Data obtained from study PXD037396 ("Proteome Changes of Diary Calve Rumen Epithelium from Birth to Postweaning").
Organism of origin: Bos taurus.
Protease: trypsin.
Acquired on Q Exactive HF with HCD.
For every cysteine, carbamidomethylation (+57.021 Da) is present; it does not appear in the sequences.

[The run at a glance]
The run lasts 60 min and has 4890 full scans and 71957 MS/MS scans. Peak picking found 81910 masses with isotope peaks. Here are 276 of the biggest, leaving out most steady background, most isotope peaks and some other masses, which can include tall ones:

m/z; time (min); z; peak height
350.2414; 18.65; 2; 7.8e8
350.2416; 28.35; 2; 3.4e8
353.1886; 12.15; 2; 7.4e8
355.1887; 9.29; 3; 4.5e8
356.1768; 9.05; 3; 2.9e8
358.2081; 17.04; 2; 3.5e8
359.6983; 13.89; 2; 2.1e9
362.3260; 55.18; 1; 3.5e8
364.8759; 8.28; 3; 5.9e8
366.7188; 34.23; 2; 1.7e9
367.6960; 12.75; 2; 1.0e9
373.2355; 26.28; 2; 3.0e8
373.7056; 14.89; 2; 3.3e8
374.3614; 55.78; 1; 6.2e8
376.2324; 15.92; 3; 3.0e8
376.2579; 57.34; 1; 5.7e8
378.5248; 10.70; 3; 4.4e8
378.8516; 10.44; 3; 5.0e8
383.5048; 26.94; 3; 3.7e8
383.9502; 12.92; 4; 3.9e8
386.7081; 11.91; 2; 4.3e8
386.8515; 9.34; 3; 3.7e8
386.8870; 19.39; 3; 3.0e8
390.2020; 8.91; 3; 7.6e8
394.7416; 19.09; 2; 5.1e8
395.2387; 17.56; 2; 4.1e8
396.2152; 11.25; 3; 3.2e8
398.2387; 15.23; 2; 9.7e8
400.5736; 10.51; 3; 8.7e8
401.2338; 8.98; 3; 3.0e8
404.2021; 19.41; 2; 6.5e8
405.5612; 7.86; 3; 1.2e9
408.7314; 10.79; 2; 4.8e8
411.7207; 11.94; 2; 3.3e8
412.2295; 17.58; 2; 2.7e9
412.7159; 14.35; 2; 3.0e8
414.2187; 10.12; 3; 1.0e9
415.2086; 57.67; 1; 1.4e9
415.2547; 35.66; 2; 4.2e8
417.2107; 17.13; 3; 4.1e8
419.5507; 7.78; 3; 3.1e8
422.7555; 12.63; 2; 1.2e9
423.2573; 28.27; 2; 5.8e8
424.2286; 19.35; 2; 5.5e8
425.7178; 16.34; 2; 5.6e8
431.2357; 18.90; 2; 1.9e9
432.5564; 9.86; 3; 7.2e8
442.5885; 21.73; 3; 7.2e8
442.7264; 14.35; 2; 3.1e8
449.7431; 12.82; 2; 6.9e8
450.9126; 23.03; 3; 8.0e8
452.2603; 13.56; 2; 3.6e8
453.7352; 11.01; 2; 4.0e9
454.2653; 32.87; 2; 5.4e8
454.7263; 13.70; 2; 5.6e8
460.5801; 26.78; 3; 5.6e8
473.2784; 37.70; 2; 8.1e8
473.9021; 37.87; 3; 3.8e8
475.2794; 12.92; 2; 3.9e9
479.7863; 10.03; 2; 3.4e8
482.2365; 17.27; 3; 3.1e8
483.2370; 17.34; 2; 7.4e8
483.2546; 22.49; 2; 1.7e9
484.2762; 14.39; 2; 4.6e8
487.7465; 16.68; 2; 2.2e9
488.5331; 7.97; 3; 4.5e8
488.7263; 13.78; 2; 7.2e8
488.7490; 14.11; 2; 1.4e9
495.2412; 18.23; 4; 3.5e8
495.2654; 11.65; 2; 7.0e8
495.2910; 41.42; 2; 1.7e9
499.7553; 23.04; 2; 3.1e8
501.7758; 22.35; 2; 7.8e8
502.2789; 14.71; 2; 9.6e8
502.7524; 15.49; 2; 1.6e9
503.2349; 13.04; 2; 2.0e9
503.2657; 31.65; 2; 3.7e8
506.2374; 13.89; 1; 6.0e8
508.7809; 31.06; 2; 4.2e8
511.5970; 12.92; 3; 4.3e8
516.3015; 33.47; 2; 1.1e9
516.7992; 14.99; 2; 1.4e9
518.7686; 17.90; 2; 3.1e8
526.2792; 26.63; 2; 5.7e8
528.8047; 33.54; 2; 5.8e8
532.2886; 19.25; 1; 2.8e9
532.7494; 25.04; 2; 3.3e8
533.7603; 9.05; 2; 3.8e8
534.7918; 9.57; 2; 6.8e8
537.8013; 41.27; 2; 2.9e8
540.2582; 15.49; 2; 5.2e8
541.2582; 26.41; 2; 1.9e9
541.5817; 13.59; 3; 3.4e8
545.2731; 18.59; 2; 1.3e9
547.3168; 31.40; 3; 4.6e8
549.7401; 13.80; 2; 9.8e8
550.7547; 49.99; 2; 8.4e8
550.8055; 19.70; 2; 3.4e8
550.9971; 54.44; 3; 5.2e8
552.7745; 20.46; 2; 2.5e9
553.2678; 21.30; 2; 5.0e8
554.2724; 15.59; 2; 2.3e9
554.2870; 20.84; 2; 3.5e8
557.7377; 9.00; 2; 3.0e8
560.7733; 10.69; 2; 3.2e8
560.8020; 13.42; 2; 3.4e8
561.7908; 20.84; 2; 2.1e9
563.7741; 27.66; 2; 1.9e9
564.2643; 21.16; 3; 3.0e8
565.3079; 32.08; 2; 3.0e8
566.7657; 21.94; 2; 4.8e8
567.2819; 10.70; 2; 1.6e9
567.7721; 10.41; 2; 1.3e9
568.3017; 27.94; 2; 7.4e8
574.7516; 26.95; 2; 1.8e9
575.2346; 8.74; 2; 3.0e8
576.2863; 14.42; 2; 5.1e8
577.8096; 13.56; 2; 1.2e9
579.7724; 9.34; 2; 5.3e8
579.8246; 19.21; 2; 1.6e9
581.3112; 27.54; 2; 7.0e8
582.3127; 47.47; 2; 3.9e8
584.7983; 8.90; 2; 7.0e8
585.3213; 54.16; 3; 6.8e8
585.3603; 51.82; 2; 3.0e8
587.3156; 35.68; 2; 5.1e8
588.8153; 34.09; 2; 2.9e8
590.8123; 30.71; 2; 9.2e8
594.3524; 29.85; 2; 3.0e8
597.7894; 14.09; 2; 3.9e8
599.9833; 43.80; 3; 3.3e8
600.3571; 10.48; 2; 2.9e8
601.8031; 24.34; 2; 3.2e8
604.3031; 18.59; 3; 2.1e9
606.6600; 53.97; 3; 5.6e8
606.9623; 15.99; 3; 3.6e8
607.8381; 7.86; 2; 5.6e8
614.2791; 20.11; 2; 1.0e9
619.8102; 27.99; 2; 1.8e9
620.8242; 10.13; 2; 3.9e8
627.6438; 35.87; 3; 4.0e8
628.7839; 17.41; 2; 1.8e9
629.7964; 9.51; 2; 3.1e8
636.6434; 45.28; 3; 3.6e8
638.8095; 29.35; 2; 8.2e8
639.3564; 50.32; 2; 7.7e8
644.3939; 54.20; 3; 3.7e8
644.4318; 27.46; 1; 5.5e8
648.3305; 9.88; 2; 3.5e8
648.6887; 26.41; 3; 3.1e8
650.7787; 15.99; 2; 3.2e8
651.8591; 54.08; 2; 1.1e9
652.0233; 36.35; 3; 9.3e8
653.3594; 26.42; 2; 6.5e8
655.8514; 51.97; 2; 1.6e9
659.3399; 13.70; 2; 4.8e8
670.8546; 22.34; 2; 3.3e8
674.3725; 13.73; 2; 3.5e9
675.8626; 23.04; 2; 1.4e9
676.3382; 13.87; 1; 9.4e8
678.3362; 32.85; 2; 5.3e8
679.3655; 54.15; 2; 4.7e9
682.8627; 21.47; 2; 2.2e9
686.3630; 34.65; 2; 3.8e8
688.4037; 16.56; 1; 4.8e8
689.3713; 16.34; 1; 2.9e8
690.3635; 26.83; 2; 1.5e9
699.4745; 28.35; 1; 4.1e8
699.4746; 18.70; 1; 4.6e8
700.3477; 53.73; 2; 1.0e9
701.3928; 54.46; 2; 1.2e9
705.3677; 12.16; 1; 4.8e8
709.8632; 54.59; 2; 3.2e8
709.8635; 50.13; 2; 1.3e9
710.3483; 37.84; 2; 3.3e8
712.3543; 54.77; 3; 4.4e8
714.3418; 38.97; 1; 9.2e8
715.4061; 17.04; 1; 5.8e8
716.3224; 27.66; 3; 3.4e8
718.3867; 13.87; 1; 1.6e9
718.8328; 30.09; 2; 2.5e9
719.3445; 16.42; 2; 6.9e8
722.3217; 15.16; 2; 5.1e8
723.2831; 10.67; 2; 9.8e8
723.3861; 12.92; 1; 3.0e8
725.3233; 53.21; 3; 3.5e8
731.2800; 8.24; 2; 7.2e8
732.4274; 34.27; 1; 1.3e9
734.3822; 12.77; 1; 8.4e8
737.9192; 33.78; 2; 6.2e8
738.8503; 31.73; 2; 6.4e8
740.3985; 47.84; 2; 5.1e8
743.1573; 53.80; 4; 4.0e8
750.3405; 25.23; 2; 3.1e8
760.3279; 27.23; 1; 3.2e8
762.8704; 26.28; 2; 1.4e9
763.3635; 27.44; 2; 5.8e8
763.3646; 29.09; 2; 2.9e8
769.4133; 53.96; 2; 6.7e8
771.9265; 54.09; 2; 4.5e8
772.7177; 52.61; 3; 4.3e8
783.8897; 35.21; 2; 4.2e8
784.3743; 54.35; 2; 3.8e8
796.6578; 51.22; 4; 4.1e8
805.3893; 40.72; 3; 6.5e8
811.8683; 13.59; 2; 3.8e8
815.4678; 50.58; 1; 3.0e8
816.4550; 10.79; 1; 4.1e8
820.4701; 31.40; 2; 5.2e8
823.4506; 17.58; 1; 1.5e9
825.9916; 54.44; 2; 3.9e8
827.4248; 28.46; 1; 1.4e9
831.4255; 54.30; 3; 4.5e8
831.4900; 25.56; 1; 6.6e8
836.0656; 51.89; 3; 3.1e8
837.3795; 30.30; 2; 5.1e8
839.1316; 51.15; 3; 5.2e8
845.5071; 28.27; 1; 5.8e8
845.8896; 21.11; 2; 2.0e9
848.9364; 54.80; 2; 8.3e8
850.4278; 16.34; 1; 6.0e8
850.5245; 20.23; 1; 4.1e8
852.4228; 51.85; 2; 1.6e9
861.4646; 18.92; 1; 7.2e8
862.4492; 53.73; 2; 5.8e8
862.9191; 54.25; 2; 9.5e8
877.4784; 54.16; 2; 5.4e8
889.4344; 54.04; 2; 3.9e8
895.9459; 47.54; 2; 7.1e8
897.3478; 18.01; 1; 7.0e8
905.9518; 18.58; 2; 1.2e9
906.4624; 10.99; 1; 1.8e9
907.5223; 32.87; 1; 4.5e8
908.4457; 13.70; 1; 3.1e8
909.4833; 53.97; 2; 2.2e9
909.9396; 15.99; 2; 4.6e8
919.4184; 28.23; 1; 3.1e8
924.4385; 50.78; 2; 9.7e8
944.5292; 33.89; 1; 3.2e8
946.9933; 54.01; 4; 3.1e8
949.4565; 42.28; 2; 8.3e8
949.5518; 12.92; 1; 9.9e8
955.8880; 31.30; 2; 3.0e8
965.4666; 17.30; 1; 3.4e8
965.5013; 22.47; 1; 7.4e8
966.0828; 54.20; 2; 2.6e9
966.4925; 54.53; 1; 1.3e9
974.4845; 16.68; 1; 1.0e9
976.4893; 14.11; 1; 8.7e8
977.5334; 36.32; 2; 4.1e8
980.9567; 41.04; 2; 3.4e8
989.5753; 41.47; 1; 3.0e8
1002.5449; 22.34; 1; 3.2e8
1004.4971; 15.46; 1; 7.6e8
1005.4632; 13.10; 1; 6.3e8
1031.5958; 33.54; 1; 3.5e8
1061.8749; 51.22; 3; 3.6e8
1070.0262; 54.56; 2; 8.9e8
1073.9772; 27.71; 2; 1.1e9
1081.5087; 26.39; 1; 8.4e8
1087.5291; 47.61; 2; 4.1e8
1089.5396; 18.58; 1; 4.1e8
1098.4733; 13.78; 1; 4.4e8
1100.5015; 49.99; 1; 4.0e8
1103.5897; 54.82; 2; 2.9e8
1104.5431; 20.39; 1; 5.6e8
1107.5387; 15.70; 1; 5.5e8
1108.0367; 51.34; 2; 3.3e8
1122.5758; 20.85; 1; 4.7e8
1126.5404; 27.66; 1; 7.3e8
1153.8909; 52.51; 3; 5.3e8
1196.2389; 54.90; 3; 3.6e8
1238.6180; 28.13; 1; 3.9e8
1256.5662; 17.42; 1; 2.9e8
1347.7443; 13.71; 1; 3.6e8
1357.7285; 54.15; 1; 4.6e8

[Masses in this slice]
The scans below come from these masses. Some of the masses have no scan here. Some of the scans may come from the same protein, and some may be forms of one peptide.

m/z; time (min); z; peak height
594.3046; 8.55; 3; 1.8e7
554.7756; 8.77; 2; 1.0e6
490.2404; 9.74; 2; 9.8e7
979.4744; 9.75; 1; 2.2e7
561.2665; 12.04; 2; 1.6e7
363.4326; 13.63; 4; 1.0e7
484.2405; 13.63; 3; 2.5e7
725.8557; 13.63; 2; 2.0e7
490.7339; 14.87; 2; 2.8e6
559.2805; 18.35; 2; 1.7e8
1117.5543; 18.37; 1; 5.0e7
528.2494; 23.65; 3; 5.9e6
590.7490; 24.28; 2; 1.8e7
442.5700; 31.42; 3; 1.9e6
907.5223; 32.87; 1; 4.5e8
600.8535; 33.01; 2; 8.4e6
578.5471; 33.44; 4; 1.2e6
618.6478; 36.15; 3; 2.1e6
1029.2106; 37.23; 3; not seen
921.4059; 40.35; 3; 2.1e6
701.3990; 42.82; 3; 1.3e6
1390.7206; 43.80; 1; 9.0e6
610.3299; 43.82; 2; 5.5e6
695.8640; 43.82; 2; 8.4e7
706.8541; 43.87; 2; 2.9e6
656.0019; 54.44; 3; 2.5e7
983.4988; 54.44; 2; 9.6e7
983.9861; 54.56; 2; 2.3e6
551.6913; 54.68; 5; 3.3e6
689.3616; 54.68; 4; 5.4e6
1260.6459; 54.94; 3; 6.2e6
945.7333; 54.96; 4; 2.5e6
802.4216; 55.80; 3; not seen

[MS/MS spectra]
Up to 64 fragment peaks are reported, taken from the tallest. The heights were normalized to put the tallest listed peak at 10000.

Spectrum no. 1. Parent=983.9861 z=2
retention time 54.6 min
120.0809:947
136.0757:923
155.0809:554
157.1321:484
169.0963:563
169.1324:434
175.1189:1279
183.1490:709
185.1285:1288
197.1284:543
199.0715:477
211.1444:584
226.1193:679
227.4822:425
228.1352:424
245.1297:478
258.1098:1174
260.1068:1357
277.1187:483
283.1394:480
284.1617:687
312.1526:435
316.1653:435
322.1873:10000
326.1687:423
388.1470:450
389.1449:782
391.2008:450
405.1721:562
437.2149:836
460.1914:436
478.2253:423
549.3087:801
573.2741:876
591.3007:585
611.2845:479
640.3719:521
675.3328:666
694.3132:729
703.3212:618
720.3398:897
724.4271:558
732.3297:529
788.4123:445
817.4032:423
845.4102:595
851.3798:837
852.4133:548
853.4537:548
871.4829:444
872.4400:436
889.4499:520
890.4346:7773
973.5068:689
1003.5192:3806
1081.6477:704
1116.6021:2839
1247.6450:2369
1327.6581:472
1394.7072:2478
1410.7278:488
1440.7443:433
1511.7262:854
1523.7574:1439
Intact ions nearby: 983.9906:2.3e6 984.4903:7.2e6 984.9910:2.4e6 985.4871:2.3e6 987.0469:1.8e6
Proposed peptides:
- LAMQEFMILPVGAEN[+0.9840]FR (very high, 99%)
What each peak is: 120.0809 is Imm-F | 157.1321 is a2 | 169.1324 is int(PV-CO) | 175.1189 is y1 | 183.1490 is int(LP-CO) | 185.1285 is b2 | 197.1284 is int(PV) | 211.1444 is int(LP) | 228.1352 is int(VGA) | 245.1297 is int(MI) | 258.1098 is int(QE) | 260.1068 is int(MQ) | 277.1187 is int(EF) | 316.1653 is b3 | 322.1873 is y2 | 437.2149 is y3 | 573.2741 is b5 | 694.3132 is y6 | 720.3398 is b6 | 817.4032 is y14-H2O^2 | 851.3798 is b7 | 890.4346 is y8 | 1003.5192 is y9 | 1116.6021 is y10 | 1247.6450 is y11 | 1394.7072 is y12 | 1523.7574 is y13

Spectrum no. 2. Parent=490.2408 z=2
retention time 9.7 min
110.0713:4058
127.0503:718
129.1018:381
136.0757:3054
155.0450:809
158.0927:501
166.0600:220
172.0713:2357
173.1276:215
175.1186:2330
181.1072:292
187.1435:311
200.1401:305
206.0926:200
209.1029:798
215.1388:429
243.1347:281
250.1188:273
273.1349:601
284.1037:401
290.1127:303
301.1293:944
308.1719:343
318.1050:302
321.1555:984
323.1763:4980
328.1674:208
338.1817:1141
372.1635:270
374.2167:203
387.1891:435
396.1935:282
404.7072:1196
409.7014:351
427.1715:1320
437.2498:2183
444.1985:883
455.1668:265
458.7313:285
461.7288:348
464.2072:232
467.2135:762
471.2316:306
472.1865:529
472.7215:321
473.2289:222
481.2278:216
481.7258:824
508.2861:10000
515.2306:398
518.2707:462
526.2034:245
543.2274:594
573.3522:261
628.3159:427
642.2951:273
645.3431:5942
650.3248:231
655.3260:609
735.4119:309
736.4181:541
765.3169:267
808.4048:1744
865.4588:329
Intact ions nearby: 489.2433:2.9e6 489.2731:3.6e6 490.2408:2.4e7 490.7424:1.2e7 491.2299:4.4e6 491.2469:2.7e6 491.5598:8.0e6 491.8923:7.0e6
Proposed peptides:
- GNYHAVYR (very high, 99%)
What each peak is: 110.0713 is Imm-H | 136.0757 is Imm-Y | 155.0450 is b2-NH3 | 158.0927 is y1-NH3 | 172.0713 is b2 | 175.1186 is y1 | 181.1072 is int(HA-CO) | 209.1029 is int(HA) | 273.1349 is int(YH-CO) | 301.1293 is int(YH) | 308.1719 is int(HAV) | 318.1050 is b3-NH3 | 321.1555 is y2-NH3 | 323.1763 is y5^2 | 338.1817 is y2 | 372.1635 is int(YHA) | 396.1935 is y6-NH3^2 | 404.7072 is y6^2 | 437.2498 is y3 | 455.1668 is b4-NH3 | 461.7288 is y7^2 | 471.2316 is int(YHAV) | 481.7258 is p-NH3^2 | 508.2861 is y4 | 515.2306 is a5 | 526.2034 is b5-NH3 | 543.2274 is b5 | 628.3159 is y5-NH3 | 642.2951 is b6 | 645.3431 is y5 | 808.4048 is y6

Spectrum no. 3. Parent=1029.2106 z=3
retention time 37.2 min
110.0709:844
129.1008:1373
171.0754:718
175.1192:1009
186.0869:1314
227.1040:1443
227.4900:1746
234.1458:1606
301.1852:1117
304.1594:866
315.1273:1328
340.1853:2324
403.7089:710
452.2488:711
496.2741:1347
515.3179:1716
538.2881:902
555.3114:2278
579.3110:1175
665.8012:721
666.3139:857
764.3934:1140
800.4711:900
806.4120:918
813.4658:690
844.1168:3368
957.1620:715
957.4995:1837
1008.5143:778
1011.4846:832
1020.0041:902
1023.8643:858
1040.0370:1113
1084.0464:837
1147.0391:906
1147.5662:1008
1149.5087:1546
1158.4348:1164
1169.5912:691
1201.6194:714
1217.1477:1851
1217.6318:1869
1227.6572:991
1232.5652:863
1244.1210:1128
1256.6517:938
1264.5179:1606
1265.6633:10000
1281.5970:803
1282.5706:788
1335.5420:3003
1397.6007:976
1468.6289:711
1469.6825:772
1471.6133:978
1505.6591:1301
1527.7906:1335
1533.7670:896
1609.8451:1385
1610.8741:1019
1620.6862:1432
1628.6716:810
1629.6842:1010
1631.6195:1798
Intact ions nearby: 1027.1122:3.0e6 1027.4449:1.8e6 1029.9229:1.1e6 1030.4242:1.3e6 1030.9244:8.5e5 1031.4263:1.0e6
Proposed peptides:
- SKPELPPGLSPEATAPITASRPEGGEPALSK picked at isotope +1 (low, 60%)
What each peak is: 129.1008 is y1-H2O | 234.1458 is y2 | 340.1853 is int(PEL) | 452.2488 is int(PPGLS) | 515.3179 is y5 | 538.2881 is b5-NH3 | 555.3114 is b5 | 1040.0370 is y21^2 | 1217.1477 is y25^2 | 1227.6572 is y12 | 1256.6517 is y26-H2O^2 | 1265.6633 is y26^2 | 1609.8451 is y16

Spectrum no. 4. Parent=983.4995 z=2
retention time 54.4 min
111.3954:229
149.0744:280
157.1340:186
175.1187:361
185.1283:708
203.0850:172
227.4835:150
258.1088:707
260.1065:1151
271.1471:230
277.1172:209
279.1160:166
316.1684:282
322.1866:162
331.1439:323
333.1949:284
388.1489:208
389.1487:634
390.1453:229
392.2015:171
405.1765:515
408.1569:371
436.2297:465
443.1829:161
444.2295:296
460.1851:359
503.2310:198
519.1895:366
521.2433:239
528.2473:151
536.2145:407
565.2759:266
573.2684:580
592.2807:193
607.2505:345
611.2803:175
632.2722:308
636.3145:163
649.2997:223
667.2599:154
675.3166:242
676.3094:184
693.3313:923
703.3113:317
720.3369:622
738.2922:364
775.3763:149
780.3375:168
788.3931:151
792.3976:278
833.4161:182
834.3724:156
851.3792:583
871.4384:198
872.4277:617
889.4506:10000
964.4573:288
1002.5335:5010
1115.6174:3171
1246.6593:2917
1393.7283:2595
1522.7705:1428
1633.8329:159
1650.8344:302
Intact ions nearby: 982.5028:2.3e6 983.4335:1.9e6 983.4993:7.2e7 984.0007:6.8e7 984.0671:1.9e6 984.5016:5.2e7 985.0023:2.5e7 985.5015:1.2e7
Compared with scan 1, the neutral mass is about 0.97 Da lighter. Shared peaks include scan 1's b2, b3, b5, b6, b7, y1 and y2. Shifted by that mass: that scan's y6 to 693.3313, y8 to 889.4506, y9 to 1002.5335, y10 to 1115.6174, y11 to 1246.6593.
Proposed peptides:
- LAMQEFMILPVGAENFR (very high, 99%)
What each peak is: 157.1340 is a2 | 175.1187 is y1 | 185.1283 is b2 | 203.0850 is int(AM) | 258.1088 is int(QE) | 260.1065 is int(MQ) | 277.1172 is int(EF) | 279.1160 is int(FM) | 316.1684 is b3 | 322.1866 is y2 | 331.1439 is int(AMQ) | 389.1487 is int(MQE) | 390.1453 is int(EFM-H2O) | 392.2015 is int(FMI) | 405.1765 is int(QEF) | 408.1569 is int(EFM) | 436.2297 is y3 | 444.2295 is b4 | 460.1851 is int(AMQE) | 521.2433 is int(EFMI) | 536.2145 is int(MQEF) | 565.2759 is y4 | 573.2684 is b5 | 636.3145 is y5 | 675.3166 is y6-H2O | 676.3094 is y6-NH3 | 693.3313 is y6 | 703.3113 is b6-NH3 | 720.3369 is b6 | 775.3763 is y7-NH3 | 792.3976 is y7 | 851.3792 is b7 | 871.4384 is y8-H2O | 872.4277 is y8-NH3 | 889.4506 is y8 | 964.4573 is b8 | 1002.5335 is y9 | 1115.6174 is y10 | 1246.6593 is y11 | 1393.7283 is y12 | 1522.7705 is y13 | 1650.8344 is y14

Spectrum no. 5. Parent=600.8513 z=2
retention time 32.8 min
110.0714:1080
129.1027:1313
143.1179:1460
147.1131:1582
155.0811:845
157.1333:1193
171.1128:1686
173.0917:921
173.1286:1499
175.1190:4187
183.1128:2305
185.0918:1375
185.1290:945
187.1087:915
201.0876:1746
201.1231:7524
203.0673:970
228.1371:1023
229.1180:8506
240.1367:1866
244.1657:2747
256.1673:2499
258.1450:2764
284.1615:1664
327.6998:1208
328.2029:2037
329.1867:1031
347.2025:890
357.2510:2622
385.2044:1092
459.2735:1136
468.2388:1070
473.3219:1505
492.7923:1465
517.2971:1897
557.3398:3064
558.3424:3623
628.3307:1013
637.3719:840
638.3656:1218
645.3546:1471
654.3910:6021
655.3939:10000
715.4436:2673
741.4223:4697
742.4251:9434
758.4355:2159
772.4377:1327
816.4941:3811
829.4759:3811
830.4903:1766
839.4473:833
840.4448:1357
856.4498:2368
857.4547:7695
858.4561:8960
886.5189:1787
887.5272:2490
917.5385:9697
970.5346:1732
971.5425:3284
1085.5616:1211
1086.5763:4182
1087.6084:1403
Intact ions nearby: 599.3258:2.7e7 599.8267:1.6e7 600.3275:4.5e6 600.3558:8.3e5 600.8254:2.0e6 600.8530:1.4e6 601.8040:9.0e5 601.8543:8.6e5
Proposed peptides:
- [+42.0106]-AGITTIEAVKR (moderate, 70%)
What each peak is: 175.1190 is y1 | 256.1673 is a3 | 284.1615 is b3 | 385.2044 is b4 | 459.2735 is y8^2 | 468.2388 is b5-H2O | 473.3219 is y4 | 715.4436 is y6 | 816.4941 is y7 | 917.5385 is y8

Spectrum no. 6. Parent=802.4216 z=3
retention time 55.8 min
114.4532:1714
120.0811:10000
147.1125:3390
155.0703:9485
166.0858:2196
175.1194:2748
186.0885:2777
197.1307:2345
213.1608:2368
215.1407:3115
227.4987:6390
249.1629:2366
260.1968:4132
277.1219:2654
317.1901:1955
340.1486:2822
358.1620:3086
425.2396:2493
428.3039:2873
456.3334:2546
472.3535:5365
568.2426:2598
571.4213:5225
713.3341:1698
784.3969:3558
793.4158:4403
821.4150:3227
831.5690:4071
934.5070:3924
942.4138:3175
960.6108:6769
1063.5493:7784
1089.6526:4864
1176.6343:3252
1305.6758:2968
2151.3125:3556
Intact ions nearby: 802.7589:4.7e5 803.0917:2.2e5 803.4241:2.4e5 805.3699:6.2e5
Proposed peptides:
- ELDINQDGGINFEEFLVLVIK (very high, 99%)
What each peak is: 120.0811 is Imm-F | 147.1125 is y1 | 213.1608 is int(LV) | 215.1407 is a2 | 260.1968 is y2 | 340.1486 is b3-H2O | 358.1620 is b3 | 472.3535 is y4 | 571.4213 is y5 | 831.5690 is y7 | 942.4138 is b9 | 960.6108 is y8 | 1089.6526 is y9

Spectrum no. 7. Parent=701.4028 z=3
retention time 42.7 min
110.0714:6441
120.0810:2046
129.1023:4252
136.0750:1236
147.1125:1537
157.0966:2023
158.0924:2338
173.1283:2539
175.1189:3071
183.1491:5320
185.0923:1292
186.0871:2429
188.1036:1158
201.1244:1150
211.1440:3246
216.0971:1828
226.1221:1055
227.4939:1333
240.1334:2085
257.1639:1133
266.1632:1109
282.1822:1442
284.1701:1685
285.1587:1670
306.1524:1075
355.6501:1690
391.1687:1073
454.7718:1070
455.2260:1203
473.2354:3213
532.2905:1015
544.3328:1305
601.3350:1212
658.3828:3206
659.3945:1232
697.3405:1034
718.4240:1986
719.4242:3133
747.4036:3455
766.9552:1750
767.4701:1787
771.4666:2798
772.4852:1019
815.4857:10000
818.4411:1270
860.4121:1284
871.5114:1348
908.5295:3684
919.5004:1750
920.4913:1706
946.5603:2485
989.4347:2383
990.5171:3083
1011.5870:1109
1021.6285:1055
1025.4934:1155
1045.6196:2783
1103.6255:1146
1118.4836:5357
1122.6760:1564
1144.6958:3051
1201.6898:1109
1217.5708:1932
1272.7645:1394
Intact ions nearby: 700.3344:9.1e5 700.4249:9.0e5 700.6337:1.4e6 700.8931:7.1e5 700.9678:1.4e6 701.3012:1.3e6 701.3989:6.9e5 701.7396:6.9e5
Proposed peptides:
- NTKEPPLSLTIHLTSPVVR (very high, 99%)
What each peak is: 110.0714 is Imm-H | 158.0924 is y1-NH3 | 175.1189 is y1 | 188.1036 is a2 | 216.0971 is b2 | 257.1639 is y2-NH3 | 454.7718 is y8^2 | 455.2260 is b4-H2O | 473.2354 is b4 | 532.2905 is b10-H2O^2 | 658.3828 is y6 | 718.4240 is y13^2 | 766.9552 is y14^2 | 771.4666 is y7 | 815.4857 is y15^2 | 871.5114 is y16-NH3^2 | 908.5295 is y8 | 1021.6285 is y9 | 1122.6760 is y10

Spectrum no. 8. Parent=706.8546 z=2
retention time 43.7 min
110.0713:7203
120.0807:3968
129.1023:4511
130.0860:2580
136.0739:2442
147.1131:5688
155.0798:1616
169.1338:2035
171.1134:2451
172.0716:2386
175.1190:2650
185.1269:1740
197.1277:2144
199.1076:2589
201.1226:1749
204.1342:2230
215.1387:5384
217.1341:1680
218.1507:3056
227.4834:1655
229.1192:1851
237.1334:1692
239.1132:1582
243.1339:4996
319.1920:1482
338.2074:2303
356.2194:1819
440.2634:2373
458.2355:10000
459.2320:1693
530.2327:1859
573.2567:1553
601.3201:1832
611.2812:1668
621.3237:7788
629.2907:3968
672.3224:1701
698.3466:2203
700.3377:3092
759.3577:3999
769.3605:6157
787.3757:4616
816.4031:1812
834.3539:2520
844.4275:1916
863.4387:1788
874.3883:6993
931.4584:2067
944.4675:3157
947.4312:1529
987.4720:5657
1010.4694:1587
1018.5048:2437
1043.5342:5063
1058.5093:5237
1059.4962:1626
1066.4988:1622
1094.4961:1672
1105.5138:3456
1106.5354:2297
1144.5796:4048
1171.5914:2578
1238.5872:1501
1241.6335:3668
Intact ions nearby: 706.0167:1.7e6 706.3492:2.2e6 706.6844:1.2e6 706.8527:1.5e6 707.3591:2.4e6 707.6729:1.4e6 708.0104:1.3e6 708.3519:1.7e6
Proposed peptides:
- GNPTVEVDLFTAK, carrying a sodium ion in place of a proton (+21.982 Da) at an undetermined site (high, 90%)
What each peak is: 120.0807 is Imm-F | 129.1023 is y1-H2O | 130.0860 is y1-NH3 | 147.1131 is y1 | 172.0716 is b2 | 201.1226 is y2-NH3 | 218.1507 is y2 | 319.1920 is y3 | 621.3237 is y11^2 | 698.3466 is p-NH3^2 | 834.3539 is b8 | 944.4675 is y8 | 947.4312 is b9 | 1043.5342 is y9 | 1094.4961 is b10 | 1144.5796 is y10 | 1241.6335 is y11

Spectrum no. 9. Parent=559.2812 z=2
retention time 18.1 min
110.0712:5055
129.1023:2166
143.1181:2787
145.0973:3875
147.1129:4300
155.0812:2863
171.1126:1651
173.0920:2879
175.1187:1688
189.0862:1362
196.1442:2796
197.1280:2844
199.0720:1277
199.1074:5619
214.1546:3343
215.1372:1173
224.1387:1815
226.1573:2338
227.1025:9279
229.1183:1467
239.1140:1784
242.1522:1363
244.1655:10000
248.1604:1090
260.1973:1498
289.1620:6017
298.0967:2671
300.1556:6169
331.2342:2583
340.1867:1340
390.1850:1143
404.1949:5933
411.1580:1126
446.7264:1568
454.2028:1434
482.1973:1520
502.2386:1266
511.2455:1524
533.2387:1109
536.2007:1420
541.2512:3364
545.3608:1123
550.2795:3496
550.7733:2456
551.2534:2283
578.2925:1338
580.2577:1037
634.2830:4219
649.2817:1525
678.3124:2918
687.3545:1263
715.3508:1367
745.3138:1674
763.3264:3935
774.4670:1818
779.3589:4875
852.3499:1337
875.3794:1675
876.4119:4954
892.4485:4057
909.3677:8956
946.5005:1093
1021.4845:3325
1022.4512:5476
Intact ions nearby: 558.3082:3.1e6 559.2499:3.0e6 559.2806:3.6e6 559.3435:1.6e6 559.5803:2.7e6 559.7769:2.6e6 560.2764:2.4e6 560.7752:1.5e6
Proposed peptides:
- QLLETECPK (very high, 99%)
What each peak is: 129.1023 is y1-H2O | 147.1129 is y1 | 214.1546 is a2 | 224.1387 is b2-H2O | 242.1522 is b2 | 244.1655 is y2 | 404.1949 is y3 | 533.2387 is y4 | 550.2795 is p-H2O^2 | 550.7733 is p-NH3^2 | 634.2830 is y5 | 745.3138 is y6-H2O | 763.3264 is y6 | 876.4119 is y7

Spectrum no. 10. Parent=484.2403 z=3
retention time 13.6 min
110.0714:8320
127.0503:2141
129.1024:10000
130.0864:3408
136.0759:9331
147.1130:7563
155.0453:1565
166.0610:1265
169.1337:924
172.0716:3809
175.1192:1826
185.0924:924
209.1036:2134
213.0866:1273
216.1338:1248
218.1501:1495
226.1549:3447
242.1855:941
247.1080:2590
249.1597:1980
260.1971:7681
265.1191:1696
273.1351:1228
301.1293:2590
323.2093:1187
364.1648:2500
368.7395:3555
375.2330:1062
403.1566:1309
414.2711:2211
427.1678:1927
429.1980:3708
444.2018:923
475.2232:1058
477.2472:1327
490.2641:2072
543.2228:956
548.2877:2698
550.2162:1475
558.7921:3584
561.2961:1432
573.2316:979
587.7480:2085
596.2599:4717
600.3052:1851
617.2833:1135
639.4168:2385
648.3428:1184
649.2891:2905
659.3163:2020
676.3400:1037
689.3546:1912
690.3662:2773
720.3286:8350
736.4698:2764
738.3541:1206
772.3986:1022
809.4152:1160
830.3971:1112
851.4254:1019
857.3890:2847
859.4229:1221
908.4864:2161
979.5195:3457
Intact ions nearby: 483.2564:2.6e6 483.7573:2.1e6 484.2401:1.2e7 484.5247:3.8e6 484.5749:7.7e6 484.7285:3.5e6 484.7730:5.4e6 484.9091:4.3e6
Compared with scan 2, this peptide measures about 471.23 Da heavier. Shared peaks include scan 2's b2. Moved by the same mass, divided by the ion's charge: that scan's y2 to 809.4152 (y6 here), y3 to 908.4864 (y7 here), y4 to 979.5195 (y8 here), y5^2 to 558.7921 (y9^2 here).
Proposed peptides:
- GNYHAVYRDDLK (very high, 99%)
What each peak is: 110.0714 is Imm-H | 129.1024 is y1-H2O | 130.0864 is y1-NH3 | 136.0759 is Imm-Y | 147.1130 is y1 | 155.0453 is b2-NH3 | 172.0716 is b2 | 242.1855 is y2-H2O | 260.1971 is y2 | 490.2641 is y8^2 | 558.7921 is y9^2 | 587.7480 is b10-NH3^2 | 596.2599 is b10^2 | 809.4152 is y6 | 908.4864 is y7 | 979.5195 is y8
Probable co-eluting peptide: SGPKPFSASKPDPPKPVAK (4+, m/z 484.52): 218.1501 is y2 | 414.2711 is y4 | 639.4168 is y6 | 736.4698 is y7 | 772.3986 is b8

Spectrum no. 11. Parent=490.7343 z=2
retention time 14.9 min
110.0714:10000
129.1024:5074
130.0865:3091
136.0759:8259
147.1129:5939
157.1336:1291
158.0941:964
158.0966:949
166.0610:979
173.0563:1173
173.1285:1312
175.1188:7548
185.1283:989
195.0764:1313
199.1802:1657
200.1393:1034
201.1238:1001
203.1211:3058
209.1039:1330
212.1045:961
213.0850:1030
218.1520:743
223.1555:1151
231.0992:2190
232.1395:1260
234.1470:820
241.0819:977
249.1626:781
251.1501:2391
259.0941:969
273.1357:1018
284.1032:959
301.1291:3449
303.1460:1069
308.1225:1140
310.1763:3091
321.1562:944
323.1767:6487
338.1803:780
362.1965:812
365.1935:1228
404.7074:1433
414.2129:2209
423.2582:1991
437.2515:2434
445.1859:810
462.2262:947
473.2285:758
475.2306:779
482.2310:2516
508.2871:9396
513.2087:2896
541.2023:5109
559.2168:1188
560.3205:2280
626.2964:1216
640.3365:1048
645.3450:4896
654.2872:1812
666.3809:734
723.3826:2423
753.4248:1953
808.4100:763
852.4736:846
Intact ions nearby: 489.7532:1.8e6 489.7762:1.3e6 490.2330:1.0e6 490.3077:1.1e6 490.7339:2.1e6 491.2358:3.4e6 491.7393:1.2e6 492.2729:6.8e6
Against scan 2, the neutral mass is about 0.99 Da heavier. Recurring here: that scan's y1, y2, y3, y4, y5, y5^2, y6 and y6^2. Moved by the same mass, divided by the ion's charge: that scan's b2 to 173.0563, y7^2 to 462.2262.
Proposed peptides:
- GN[+0.9840]YHAVYR (very high, 98%)
What each peak is: 110.0714 is Imm-H | 136.0759 is Imm-Y | 158.0941 is y1-NH3 | 173.0563 is b2 | 175.1188 is y1 | 209.1039 is int(HA) | 273.1357 is int(YH-CO) | 301.1291 is int(YH) | 308.1225 is a3 | 321.1562 is y2-NH3 | 323.1767 is y5^2 | 338.1803 is y2 | 404.7074 is y6^2 | 437.2515 is y3 | 462.2262 is y7^2 | 508.2871 is y4 | 645.3450 is y5 | 808.4100 is y6

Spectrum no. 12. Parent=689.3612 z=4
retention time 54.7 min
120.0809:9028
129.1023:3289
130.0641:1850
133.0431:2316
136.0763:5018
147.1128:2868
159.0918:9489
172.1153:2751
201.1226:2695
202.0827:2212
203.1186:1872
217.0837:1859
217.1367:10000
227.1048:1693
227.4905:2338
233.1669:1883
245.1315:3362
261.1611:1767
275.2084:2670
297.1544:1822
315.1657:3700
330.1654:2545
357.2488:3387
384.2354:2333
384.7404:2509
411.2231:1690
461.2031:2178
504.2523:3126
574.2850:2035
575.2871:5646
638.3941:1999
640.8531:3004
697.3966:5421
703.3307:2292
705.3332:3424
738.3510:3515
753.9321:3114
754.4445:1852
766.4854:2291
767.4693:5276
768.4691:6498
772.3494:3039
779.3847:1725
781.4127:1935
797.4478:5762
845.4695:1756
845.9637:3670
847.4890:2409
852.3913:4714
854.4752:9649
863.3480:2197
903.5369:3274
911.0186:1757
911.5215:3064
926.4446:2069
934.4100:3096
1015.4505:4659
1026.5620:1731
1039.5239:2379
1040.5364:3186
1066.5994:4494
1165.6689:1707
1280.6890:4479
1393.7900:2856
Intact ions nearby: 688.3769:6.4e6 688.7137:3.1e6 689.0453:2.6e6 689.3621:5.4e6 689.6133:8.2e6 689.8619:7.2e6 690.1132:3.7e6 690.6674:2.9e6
Proposed peptides:
- MLTDLECAINSLIDVYHKYSLKK (very high, 99%)
What each peak is: 129.1023 is y1-H2O | 133.0431 is Imm-C(cam) | 136.0763 is Imm-Y | 147.1128 is y1 | 201.1226 is int(SL) | 202.0827 is int(NS) | 217.0837 is int(TD) | 217.1367 is a2 | 245.1315 is b2 | 275.2084 is y2 | 297.1544 is int(INS-H2O) | 315.1657 is int(INS) | 330.1654 is int(LTD) | 461.2031 is b4 | 574.2850 is b5 | 638.3941 is y5 | 640.8531 is y10^2 | 697.3966 is y11^2 | 703.3307 is b6 | 753.9321 is y12^2 | 766.4854 is y6 | 797.4478 is y13^2 | 845.4695 is y14-H2O^2 | 845.9637 is y14-NH3^2 | 854.4752 is y14^2 | 863.3480 is b7 | 903.5369 is y7 | 911.0186 is y15^2 | 911.5215 is y15^2 13C | 934.4100 is b8 | 1026.5620 is y17^2 | 1066.5994 is y8 | 1165.6689 is y9 | 1280.6890 is y10 | 1393.7900 is y11

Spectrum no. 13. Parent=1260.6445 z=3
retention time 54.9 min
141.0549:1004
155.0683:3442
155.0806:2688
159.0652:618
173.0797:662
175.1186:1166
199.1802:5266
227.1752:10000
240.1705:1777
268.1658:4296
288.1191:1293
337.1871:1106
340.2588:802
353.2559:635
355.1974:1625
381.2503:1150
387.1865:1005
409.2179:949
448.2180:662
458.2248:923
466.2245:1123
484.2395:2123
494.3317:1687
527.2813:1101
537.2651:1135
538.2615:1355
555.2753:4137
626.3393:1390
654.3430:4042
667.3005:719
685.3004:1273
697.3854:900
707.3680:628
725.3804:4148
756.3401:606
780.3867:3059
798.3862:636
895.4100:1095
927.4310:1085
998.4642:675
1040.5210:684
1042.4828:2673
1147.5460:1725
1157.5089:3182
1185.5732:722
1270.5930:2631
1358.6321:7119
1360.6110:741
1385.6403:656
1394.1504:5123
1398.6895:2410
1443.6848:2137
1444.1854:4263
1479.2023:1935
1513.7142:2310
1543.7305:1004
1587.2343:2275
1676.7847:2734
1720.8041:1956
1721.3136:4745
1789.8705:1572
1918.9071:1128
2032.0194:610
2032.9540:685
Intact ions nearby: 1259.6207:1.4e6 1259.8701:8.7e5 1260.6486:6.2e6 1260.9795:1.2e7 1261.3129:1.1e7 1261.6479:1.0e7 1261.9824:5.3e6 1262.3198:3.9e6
Proposed peptides:
- ILIPGISEAVAPVTEEELELYDKIDFDLEEYAR (very high, 99%)
What each peak is: 155.0806 is int(PG) | 175.1186 is y1 | 199.1802 is a2 | 227.1752 is b2 | 268.1658 is int(IPG) | 288.1191 is int(SEA) | 340.2588 is b3 | 355.1974 is int(PGIS) | 381.2503 is int(LIPG) | 387.1865 is int(GISE) | 409.2179 is y3 | 448.2180 is y7^2 | 484.2395 is int(PGISE) | 494.3317 is b5 | 538.2615 is y4 | 555.2753 is int(PGISEA) | 667.3005 is y5 | 685.3004 is int(PVTEEE) | 780.3867 is y6 | 895.4100 is y7 | 1042.4828 is y8 | 1157.5089 is y9 | 1270.5930 is y10 | 1358.6321 is y22^2 | 1385.6403 is y23-NH3^2 | 1394.1504 is y23^2 | 1398.6895 is y11 | 1443.6848 is y24^2 | 1444.1854 is y24^2 13C | 1479.2023 is y25^2 | 1513.7142 is y12 | 1543.7305 is y26^2 | 1587.2343 is y27^2 | 1676.7847 is y13 | 1720.8041 is y30^2 | 1721.3136 is y30^2 13C | 1789.8705 is y14 | 1918.9071 is y15 | 2032.0194 is y16

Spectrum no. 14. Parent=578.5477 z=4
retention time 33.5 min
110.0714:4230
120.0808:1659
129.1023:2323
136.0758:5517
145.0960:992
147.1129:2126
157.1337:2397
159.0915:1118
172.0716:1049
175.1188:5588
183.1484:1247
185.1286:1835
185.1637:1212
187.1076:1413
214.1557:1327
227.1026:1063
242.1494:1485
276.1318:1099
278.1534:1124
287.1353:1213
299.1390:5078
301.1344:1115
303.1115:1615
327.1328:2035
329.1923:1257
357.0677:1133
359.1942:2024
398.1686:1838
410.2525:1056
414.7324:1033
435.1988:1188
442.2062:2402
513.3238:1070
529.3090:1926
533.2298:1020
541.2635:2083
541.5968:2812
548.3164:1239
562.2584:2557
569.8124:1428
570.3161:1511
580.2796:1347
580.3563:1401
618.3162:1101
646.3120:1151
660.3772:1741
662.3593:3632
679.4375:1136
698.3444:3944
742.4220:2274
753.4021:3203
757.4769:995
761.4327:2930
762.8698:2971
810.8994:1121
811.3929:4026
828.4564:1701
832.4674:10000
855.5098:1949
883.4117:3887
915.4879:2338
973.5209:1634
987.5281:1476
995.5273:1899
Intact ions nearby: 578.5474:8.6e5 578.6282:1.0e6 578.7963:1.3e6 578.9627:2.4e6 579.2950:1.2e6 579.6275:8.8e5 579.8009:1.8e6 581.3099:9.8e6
Proposed peptides:
- RPVGIGVYGHPSHLESAFEMK (high, 90%)
What each peak is: 110.0714 is Imm-H | 120.0808 is Imm-F | 129.1023 is y1-H2O | 136.0758 is Imm-Y | 147.1129 is y1 | 278.1534 is y2 | 410.2525 is b4 | 580.3563 is b6

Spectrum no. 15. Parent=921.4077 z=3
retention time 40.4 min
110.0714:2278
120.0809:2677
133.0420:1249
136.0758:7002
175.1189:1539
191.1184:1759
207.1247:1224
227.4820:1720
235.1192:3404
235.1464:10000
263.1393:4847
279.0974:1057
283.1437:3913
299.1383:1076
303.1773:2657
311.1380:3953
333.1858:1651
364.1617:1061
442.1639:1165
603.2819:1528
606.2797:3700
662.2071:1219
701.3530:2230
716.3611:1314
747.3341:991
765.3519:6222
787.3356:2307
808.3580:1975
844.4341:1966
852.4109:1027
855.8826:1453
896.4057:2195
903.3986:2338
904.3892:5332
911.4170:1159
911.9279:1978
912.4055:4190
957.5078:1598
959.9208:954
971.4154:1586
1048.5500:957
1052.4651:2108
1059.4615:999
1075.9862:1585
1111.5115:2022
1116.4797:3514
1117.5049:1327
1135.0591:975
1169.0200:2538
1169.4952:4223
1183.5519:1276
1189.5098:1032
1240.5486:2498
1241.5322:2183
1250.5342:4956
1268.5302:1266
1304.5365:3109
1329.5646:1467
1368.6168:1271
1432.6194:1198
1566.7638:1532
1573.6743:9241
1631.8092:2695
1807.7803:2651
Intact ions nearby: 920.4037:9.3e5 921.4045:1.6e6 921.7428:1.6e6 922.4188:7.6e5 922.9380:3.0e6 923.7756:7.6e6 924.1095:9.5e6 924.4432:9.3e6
Proposed peptides:
- VYYDATLEPHPFGETAYSDGTDASR (very high, 99%)
What each peak is: 110.0714 is Imm-H | 120.0809 is Imm-F | 136.0758 is Imm-Y | 175.1189 is y1 | 207.1247 is int(PH-CO) | 235.1192 is int(PH) | 235.1464 is a2 | 263.1393 is b2 | 279.0974 is int(YD) | 333.1858 is y3 | 364.1617 is int(EPH) | 442.1639 is int(YYD) | 606.2797 is y6 | 787.3356 is y15^2 | 808.3580 is y8 | 855.8826 is y16^2 | 896.4057 is b16^2 | 904.3892 is y17^2 | 959.9208 is y18-H2O^2 | 971.4154 is y9 | 1075.9862 is y20^2 | 1111.5115 is y21^2 | 1169.0200 is y22^2 | 1241.5322 is y23-H2O^2 | 1250.5342 is y23^2 | 1329.5646 is y13 | 1573.6743 is y15 | 1807.7803 is y17

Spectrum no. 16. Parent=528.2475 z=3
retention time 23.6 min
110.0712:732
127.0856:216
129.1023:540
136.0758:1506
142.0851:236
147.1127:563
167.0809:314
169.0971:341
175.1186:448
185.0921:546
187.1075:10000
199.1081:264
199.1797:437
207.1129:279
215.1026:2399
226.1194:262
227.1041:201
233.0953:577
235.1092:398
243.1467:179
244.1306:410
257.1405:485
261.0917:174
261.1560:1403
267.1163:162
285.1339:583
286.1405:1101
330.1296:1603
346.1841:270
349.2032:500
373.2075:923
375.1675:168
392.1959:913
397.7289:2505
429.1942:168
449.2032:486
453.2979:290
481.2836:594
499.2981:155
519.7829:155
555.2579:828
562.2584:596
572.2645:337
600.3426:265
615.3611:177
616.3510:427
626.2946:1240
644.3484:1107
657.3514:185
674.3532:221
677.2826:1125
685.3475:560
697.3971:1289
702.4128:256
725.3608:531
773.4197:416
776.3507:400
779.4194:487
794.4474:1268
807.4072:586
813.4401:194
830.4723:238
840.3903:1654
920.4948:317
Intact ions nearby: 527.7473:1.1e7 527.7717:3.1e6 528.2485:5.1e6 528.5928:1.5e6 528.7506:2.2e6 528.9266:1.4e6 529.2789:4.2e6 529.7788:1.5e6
Proposed peptides: no confident match
Some peaks fit a peptide that may have been co-isolated: DVDVAYMNK (2+, m/z 527.75): 147.1127 is y1 | 215.1026 is b2 | 261.1560 is y2 | 330.1296 is b3 | 392.1959 is y3 | 555.2579 is y4 | 626.2946 is y5 | 725.3608 is y6 | 840.3903 is y7

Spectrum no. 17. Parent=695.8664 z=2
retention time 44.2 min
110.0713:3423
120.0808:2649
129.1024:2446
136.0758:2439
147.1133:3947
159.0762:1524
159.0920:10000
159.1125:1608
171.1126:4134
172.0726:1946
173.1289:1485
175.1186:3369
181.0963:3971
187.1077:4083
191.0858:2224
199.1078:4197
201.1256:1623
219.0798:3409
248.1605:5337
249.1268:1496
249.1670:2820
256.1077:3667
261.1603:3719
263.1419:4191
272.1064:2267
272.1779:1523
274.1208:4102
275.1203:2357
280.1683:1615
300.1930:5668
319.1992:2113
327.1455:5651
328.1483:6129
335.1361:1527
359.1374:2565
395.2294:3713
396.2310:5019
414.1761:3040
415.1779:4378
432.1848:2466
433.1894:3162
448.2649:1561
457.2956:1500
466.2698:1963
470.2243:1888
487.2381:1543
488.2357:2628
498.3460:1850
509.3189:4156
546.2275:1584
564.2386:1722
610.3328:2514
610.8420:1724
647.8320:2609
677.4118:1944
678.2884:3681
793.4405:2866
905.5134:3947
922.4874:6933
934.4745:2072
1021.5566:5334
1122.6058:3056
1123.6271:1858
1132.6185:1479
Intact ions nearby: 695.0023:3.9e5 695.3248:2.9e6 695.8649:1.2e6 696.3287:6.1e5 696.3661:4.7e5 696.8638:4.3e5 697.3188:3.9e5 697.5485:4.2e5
Relative to scan 8, the neutral mass is about 21.98 Da lighter. Shared peaks include that scan's b2, y1 and y3. Moved by the same mass, divided by the ion's charge: that scan's y8 to 922.4874, y9 to 1021.5566, y10 to 1122.6058, y11^2 to 610.3328.
Proposed peptides:
- GNPTVEVDLFTAK (very high, 99%)
What each peak is: 120.0808 is Imm-F | 129.1024 is y1-H2O | 147.1133 is y1 | 172.0726 is b2 | 201.1256 is y2-NH3 | 319.1992 is y3 | 466.2698 is y4 | 610.3328 is y11^2 | 793.4405 is y7 | 922.4874 is y8 | 1021.5566 is y9 | 1122.6058 is y10

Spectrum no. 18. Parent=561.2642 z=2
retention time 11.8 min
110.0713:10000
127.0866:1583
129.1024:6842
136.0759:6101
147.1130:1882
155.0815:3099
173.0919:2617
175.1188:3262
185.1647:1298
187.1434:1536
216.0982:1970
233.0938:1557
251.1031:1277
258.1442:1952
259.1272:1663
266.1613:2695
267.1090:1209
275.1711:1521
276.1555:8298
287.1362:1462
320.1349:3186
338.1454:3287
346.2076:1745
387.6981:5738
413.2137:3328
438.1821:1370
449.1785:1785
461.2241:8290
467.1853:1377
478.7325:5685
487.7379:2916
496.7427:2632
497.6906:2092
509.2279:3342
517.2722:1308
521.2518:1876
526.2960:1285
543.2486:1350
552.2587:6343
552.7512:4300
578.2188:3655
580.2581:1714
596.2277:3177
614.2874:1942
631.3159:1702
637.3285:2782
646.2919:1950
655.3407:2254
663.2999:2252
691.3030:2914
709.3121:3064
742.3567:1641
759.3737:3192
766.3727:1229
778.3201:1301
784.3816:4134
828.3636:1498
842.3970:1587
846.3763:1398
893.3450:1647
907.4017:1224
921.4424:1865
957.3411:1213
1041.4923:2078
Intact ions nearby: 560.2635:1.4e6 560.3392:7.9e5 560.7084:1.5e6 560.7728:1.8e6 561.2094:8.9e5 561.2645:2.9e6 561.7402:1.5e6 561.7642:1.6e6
Proposed peptides:
- EAHEEIHKE (very high, 99%)
What each peak is: 110.0713 is Imm-H | 173.0919 is a2 | 258.1442 is y2-H2O | 259.1272 is y2-NH3 | 266.1613 is int(HK) | 267.1090 is int(HE) | 276.1555 is y2 | 320.1349 is b3-H2O | 338.1454 is b3 | 413.2137 is y3 | 449.1785 is b4-H2O | 461.2241 is y7^2 | 467.1853 is b4 | 478.7325 is b8-H2O^2 | 487.7379 is b8^2 | 496.7427 is y8^2 | 526.2960 is y4 | 552.2587 is p-H2O^2 | 552.7512 is p-NH3^2 | 578.2188 is b5-H2O | 596.2277 is b5 | 637.3285 is y5-H2O | 655.3407 is y5 | 691.3030 is b6-H2O | 709.3121 is b6 | 766.3727 is y6-H2O | 784.3816 is y6 | 828.3636 is b7-H2O | 846.3763 is b7 | 921.4424 is y7

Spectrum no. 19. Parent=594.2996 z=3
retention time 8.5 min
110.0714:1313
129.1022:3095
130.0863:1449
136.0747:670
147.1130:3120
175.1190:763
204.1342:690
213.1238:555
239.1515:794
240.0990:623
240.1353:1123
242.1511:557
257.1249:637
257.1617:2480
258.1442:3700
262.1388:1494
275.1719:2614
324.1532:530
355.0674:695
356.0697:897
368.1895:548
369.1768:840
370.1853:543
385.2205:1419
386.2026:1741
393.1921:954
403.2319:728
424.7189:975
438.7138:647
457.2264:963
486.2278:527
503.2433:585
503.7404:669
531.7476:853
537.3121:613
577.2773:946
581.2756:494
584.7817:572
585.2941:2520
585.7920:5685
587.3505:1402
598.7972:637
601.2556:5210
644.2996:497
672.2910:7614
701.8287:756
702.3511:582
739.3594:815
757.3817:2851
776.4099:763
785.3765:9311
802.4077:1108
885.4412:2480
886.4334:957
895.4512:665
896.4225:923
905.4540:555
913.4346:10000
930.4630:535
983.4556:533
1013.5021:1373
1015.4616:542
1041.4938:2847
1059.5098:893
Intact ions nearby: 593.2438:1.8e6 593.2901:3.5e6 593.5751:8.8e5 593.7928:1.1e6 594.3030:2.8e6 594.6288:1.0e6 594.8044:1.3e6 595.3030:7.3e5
Proposed peptides:
- RYHQPGHEGVTSAVDK (very high, 99%)
What each peak is: 110.0714 is Imm-H | 129.1022 is y1-H2O | 130.0863 is y1-NH3 | 136.0747 is Imm-Y | 147.1130 is y1 | 262.1388 is y2 | 370.1853 is b6^2 | 438.7138 is b7^2 | 457.2264 is b3 | 503.2433 is b8^2 | 503.7404 is b8^2 13C | 531.7476 is b9^2 | 581.2756 is b10^2 | 585.2941 is b4 | 598.7972 is y12^2 | 701.8287 is b13-H2O^2 | 739.3594 is b6 | 776.4099 is y8 | 905.4540 is y9

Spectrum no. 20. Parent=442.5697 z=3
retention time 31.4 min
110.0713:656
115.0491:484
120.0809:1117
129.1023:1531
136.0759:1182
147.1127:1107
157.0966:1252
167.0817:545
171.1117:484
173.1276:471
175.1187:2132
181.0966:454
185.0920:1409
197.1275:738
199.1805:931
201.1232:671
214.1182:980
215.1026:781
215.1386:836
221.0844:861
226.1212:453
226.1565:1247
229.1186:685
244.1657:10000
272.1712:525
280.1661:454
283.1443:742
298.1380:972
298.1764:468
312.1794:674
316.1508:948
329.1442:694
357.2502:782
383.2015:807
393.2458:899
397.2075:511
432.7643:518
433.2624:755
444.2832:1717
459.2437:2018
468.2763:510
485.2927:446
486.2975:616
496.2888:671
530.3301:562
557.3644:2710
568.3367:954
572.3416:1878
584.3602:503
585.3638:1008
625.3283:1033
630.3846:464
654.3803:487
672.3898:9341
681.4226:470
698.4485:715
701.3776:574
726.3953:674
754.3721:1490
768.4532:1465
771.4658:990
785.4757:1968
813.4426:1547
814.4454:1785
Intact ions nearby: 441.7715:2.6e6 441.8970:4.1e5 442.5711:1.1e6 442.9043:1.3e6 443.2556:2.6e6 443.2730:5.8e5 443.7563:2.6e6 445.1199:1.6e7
Proposed peptides:
- RPELEEIFHR (very high, 99%)
What each peak is: 110.0713 is Imm-H | 120.0809 is Imm-F | 175.1187 is y1 | 312.1794 is y2 | 383.2015 is b3 | 459.2437 is y3 | 496.2888 is b4 | 572.3416 is y4 | 625.3283 is b5 | 701.3776 is y5 | 754.3721 is b6
Probable co-eluting peptide: GGVDLSLPK (2+, m/z 443.25): 115.0491 is b2 | 147.1127 is y1 | 214.1182 is b3 | 244.1657 is y2 | 329.1442 is b4 | 357.2502 is y3 | 444.2832 is y4 | 557.3644 is y5 | 672.3898 is y6 | 771.4658 is y7

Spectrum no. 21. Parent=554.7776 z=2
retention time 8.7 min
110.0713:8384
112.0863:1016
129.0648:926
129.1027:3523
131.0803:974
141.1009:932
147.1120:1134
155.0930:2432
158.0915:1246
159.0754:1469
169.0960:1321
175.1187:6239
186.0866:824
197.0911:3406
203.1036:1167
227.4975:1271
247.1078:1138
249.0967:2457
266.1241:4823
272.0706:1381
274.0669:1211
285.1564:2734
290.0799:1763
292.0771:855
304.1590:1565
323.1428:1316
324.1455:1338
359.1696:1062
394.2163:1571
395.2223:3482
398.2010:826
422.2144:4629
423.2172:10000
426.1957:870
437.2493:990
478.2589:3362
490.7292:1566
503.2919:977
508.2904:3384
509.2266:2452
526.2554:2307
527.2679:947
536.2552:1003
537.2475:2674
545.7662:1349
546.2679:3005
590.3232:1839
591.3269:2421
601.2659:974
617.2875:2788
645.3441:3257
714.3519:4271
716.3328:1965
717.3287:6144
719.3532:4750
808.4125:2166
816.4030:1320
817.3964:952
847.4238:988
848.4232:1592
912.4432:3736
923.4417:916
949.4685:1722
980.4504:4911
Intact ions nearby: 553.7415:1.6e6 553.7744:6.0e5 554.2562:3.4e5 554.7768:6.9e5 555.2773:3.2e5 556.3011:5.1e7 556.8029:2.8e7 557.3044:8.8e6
Relative to scan 11, the neutral mass is about 128.09 Da heavier. Recurring here: scan 11's y1, y3, y4, y5 and y6.
Proposed peptides:
- KGN[+0.9840]YHAVYR (very high, 99%)
What each peak is: 110.0713 is Imm-H | 112.0863 is Imm-R-NH3 | 158.0915 is y1-NH3 | 169.0960 is b2-NH3 | 175.1187 is y1 | 437.2493 is y3 | 490.7292 is y8^2 | 508.2904 is y4 | 545.7662 is p-H2O^2 | 546.2679 is p-NH3^2 | 601.2659 is b5 | 645.3441 is y5 | 808.4125 is y6 | 923.4417 is y7 | 980.4504 is y8

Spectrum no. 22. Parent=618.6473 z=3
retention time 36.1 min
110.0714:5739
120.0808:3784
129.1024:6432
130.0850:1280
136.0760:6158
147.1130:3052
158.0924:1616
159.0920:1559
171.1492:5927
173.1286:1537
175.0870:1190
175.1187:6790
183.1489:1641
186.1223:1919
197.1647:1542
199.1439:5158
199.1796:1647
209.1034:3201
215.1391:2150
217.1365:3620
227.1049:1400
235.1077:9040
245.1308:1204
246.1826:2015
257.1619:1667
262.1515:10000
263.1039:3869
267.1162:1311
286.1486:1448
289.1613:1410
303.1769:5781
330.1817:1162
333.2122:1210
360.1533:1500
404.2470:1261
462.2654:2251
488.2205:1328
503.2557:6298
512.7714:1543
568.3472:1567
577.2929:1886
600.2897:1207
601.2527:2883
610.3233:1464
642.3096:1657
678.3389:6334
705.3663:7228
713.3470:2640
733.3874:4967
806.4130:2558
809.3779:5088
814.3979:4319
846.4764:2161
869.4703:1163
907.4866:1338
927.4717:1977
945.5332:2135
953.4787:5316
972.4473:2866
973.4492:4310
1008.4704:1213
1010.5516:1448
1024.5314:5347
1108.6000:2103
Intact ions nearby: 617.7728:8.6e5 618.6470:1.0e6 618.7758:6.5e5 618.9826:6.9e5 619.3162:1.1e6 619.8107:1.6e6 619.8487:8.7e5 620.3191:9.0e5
Proposed peptides:
- VVMITGDNPLTACHVAR (very high, 99%)
What each peak is: 110.0714 is Imm-H | 158.0924 is y1-NH3 | 171.1492 is a2 | 175.1187 is y1 | 199.1439 is b2 | 330.1817 is b3 | 512.7714 is y9^2 | 642.3096 is y5 | 713.3470 is y6 | 814.3979 is y7 | 927.4717 is b9 | 1024.5314 is y9

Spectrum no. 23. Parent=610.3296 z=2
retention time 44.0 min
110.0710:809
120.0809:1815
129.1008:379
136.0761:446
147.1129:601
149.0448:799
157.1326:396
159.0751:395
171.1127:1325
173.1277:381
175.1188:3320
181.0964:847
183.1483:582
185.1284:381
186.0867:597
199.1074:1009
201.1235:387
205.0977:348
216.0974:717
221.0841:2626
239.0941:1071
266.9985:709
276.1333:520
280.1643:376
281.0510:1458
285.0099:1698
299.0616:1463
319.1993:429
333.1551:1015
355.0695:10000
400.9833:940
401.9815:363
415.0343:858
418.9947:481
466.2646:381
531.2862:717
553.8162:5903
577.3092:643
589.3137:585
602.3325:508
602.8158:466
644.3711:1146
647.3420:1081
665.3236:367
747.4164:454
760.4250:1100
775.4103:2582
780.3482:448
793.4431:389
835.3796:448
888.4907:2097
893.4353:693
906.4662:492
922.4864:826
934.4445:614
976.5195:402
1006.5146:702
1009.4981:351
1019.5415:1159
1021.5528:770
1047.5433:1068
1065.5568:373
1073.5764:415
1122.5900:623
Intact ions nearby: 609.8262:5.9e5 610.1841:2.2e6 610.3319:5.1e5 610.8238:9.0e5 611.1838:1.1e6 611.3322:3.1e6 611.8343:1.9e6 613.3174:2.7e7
Relative to scan 17, this peptide measures about 171.07 Da lighter. Recurring here: scan 17's y1, y3, y4, y7, y8 and y9.
Proposed peptides:
- PTVEVDLFTAK (high, 90%)
What each peak is: 120.0809 is Imm-F | 129.1008 is y1-H2O | 147.1129 is y1 | 171.1127 is a2 | 181.0964 is b2-H2O | 199.1074 is b2 | 201.1235 is y2-NH3 | 280.1643 is b3-H2O | 319.1993 is y3 | 466.2646 is y4 | 793.4431 is y7 | 922.4864 is y8 | 1021.5528 is y9

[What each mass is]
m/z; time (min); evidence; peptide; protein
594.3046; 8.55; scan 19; RYHQPGHEGVTSAVDK; CD151
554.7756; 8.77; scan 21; KGN[+0.9840]YHAVYR; S100A8
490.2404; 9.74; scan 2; GNYHAVYR; S100A8
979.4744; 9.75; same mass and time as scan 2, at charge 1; GNYHAVYR; S100A8
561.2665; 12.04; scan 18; EAHEEIHKE; S100A8
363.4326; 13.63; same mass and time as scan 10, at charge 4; GNYHAVYRDDLK; S100A8
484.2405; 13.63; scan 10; GNYHAVYRDDLK; S100A8
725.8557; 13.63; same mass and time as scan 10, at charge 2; GNYHAVYRDDLK; S100A8
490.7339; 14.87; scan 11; GN[+0.9840]YHAVYR; S100A8
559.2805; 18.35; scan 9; QLLETECPK; S100A8
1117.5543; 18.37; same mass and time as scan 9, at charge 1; QLLETECPK; S100A8
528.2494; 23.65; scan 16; no label; -
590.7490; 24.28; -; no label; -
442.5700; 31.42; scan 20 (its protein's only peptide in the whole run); RPELEEIFHR; PLCD3 (rests on one peptide)
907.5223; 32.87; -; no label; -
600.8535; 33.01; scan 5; [+42.0106]-AGITTIEAVKR (uncertain); TPM3 (or a close relative), if the peptide is right
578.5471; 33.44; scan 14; RPVGIGVYGHPSHLESAFEMK; C6orf120
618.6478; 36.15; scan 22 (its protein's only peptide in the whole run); VVMITGDNPLTACHVAR; ATP13A1 (rests on one peptide)
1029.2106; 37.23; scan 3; SKPELPPGLSPEATAPITASRPEGGEPALSK picked at isotope +1 (uncertain); PYM1, if the peptide is right
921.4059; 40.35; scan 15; VYYDATLEPHPFGETAYSDGTDASR; C6orf120
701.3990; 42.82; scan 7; NTKEPPLSLTIHLTSPVVR; ILF3
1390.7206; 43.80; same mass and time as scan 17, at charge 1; GNPTVEVDLFTAK; ENO1
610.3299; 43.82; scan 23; PTVEVDLFTAK; ENO1
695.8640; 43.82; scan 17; GNPTVEVDLFTAK; ENO1
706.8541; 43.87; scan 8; GNPTVEVDLFTAK with a sodium ion in place of a proton (+21.982 Da); the site is not settled; ENO1
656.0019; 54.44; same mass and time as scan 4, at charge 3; LAMQEFMILPVGAENFR; ENO1
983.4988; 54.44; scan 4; LAMQEFMILPVGAENFR; ENO1
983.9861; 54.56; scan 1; LAMQEFMILPVGAEN[+0.9840]FR; ENO1
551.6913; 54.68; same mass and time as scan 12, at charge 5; MLTDLECAINSLIDVYHKYSLKK; S100A8
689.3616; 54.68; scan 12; MLTDLECAINSLIDVYHKYSLKK; S100A8
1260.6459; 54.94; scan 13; ILIPGISEAVAPVTEEELELYDKIDFDLEEYAR; CNDP2
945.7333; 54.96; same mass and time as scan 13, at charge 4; ILIPGISEAVAPVTEEELELYDKIDFDLEEYAR; CNDP2
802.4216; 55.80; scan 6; ELDINQDGGINFEEFLVLVIK; S100A8

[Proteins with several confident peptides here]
- Scans 1, 4, 8, 17 and 23: 3 peptides of Alpha-enolase (ENO1, Q9XSJ4). These scans cover residues 16-28 and 163-179 of its 434 residues.
- Scans 2, 6, 9, 10, 11, 12, 18 and 21: 7 peptides of Protein S100-A8 (S100A8, P28782). These scans cover residues 1-44, 57-77 and 81-89 of its 89 residues.
- Scans 14 and 15: 2 peptides of Chromosome 6 open reading frame 120 (C6orf120, A0AAA9SZD2). These scans cover residues 106-151 of its 184 residues.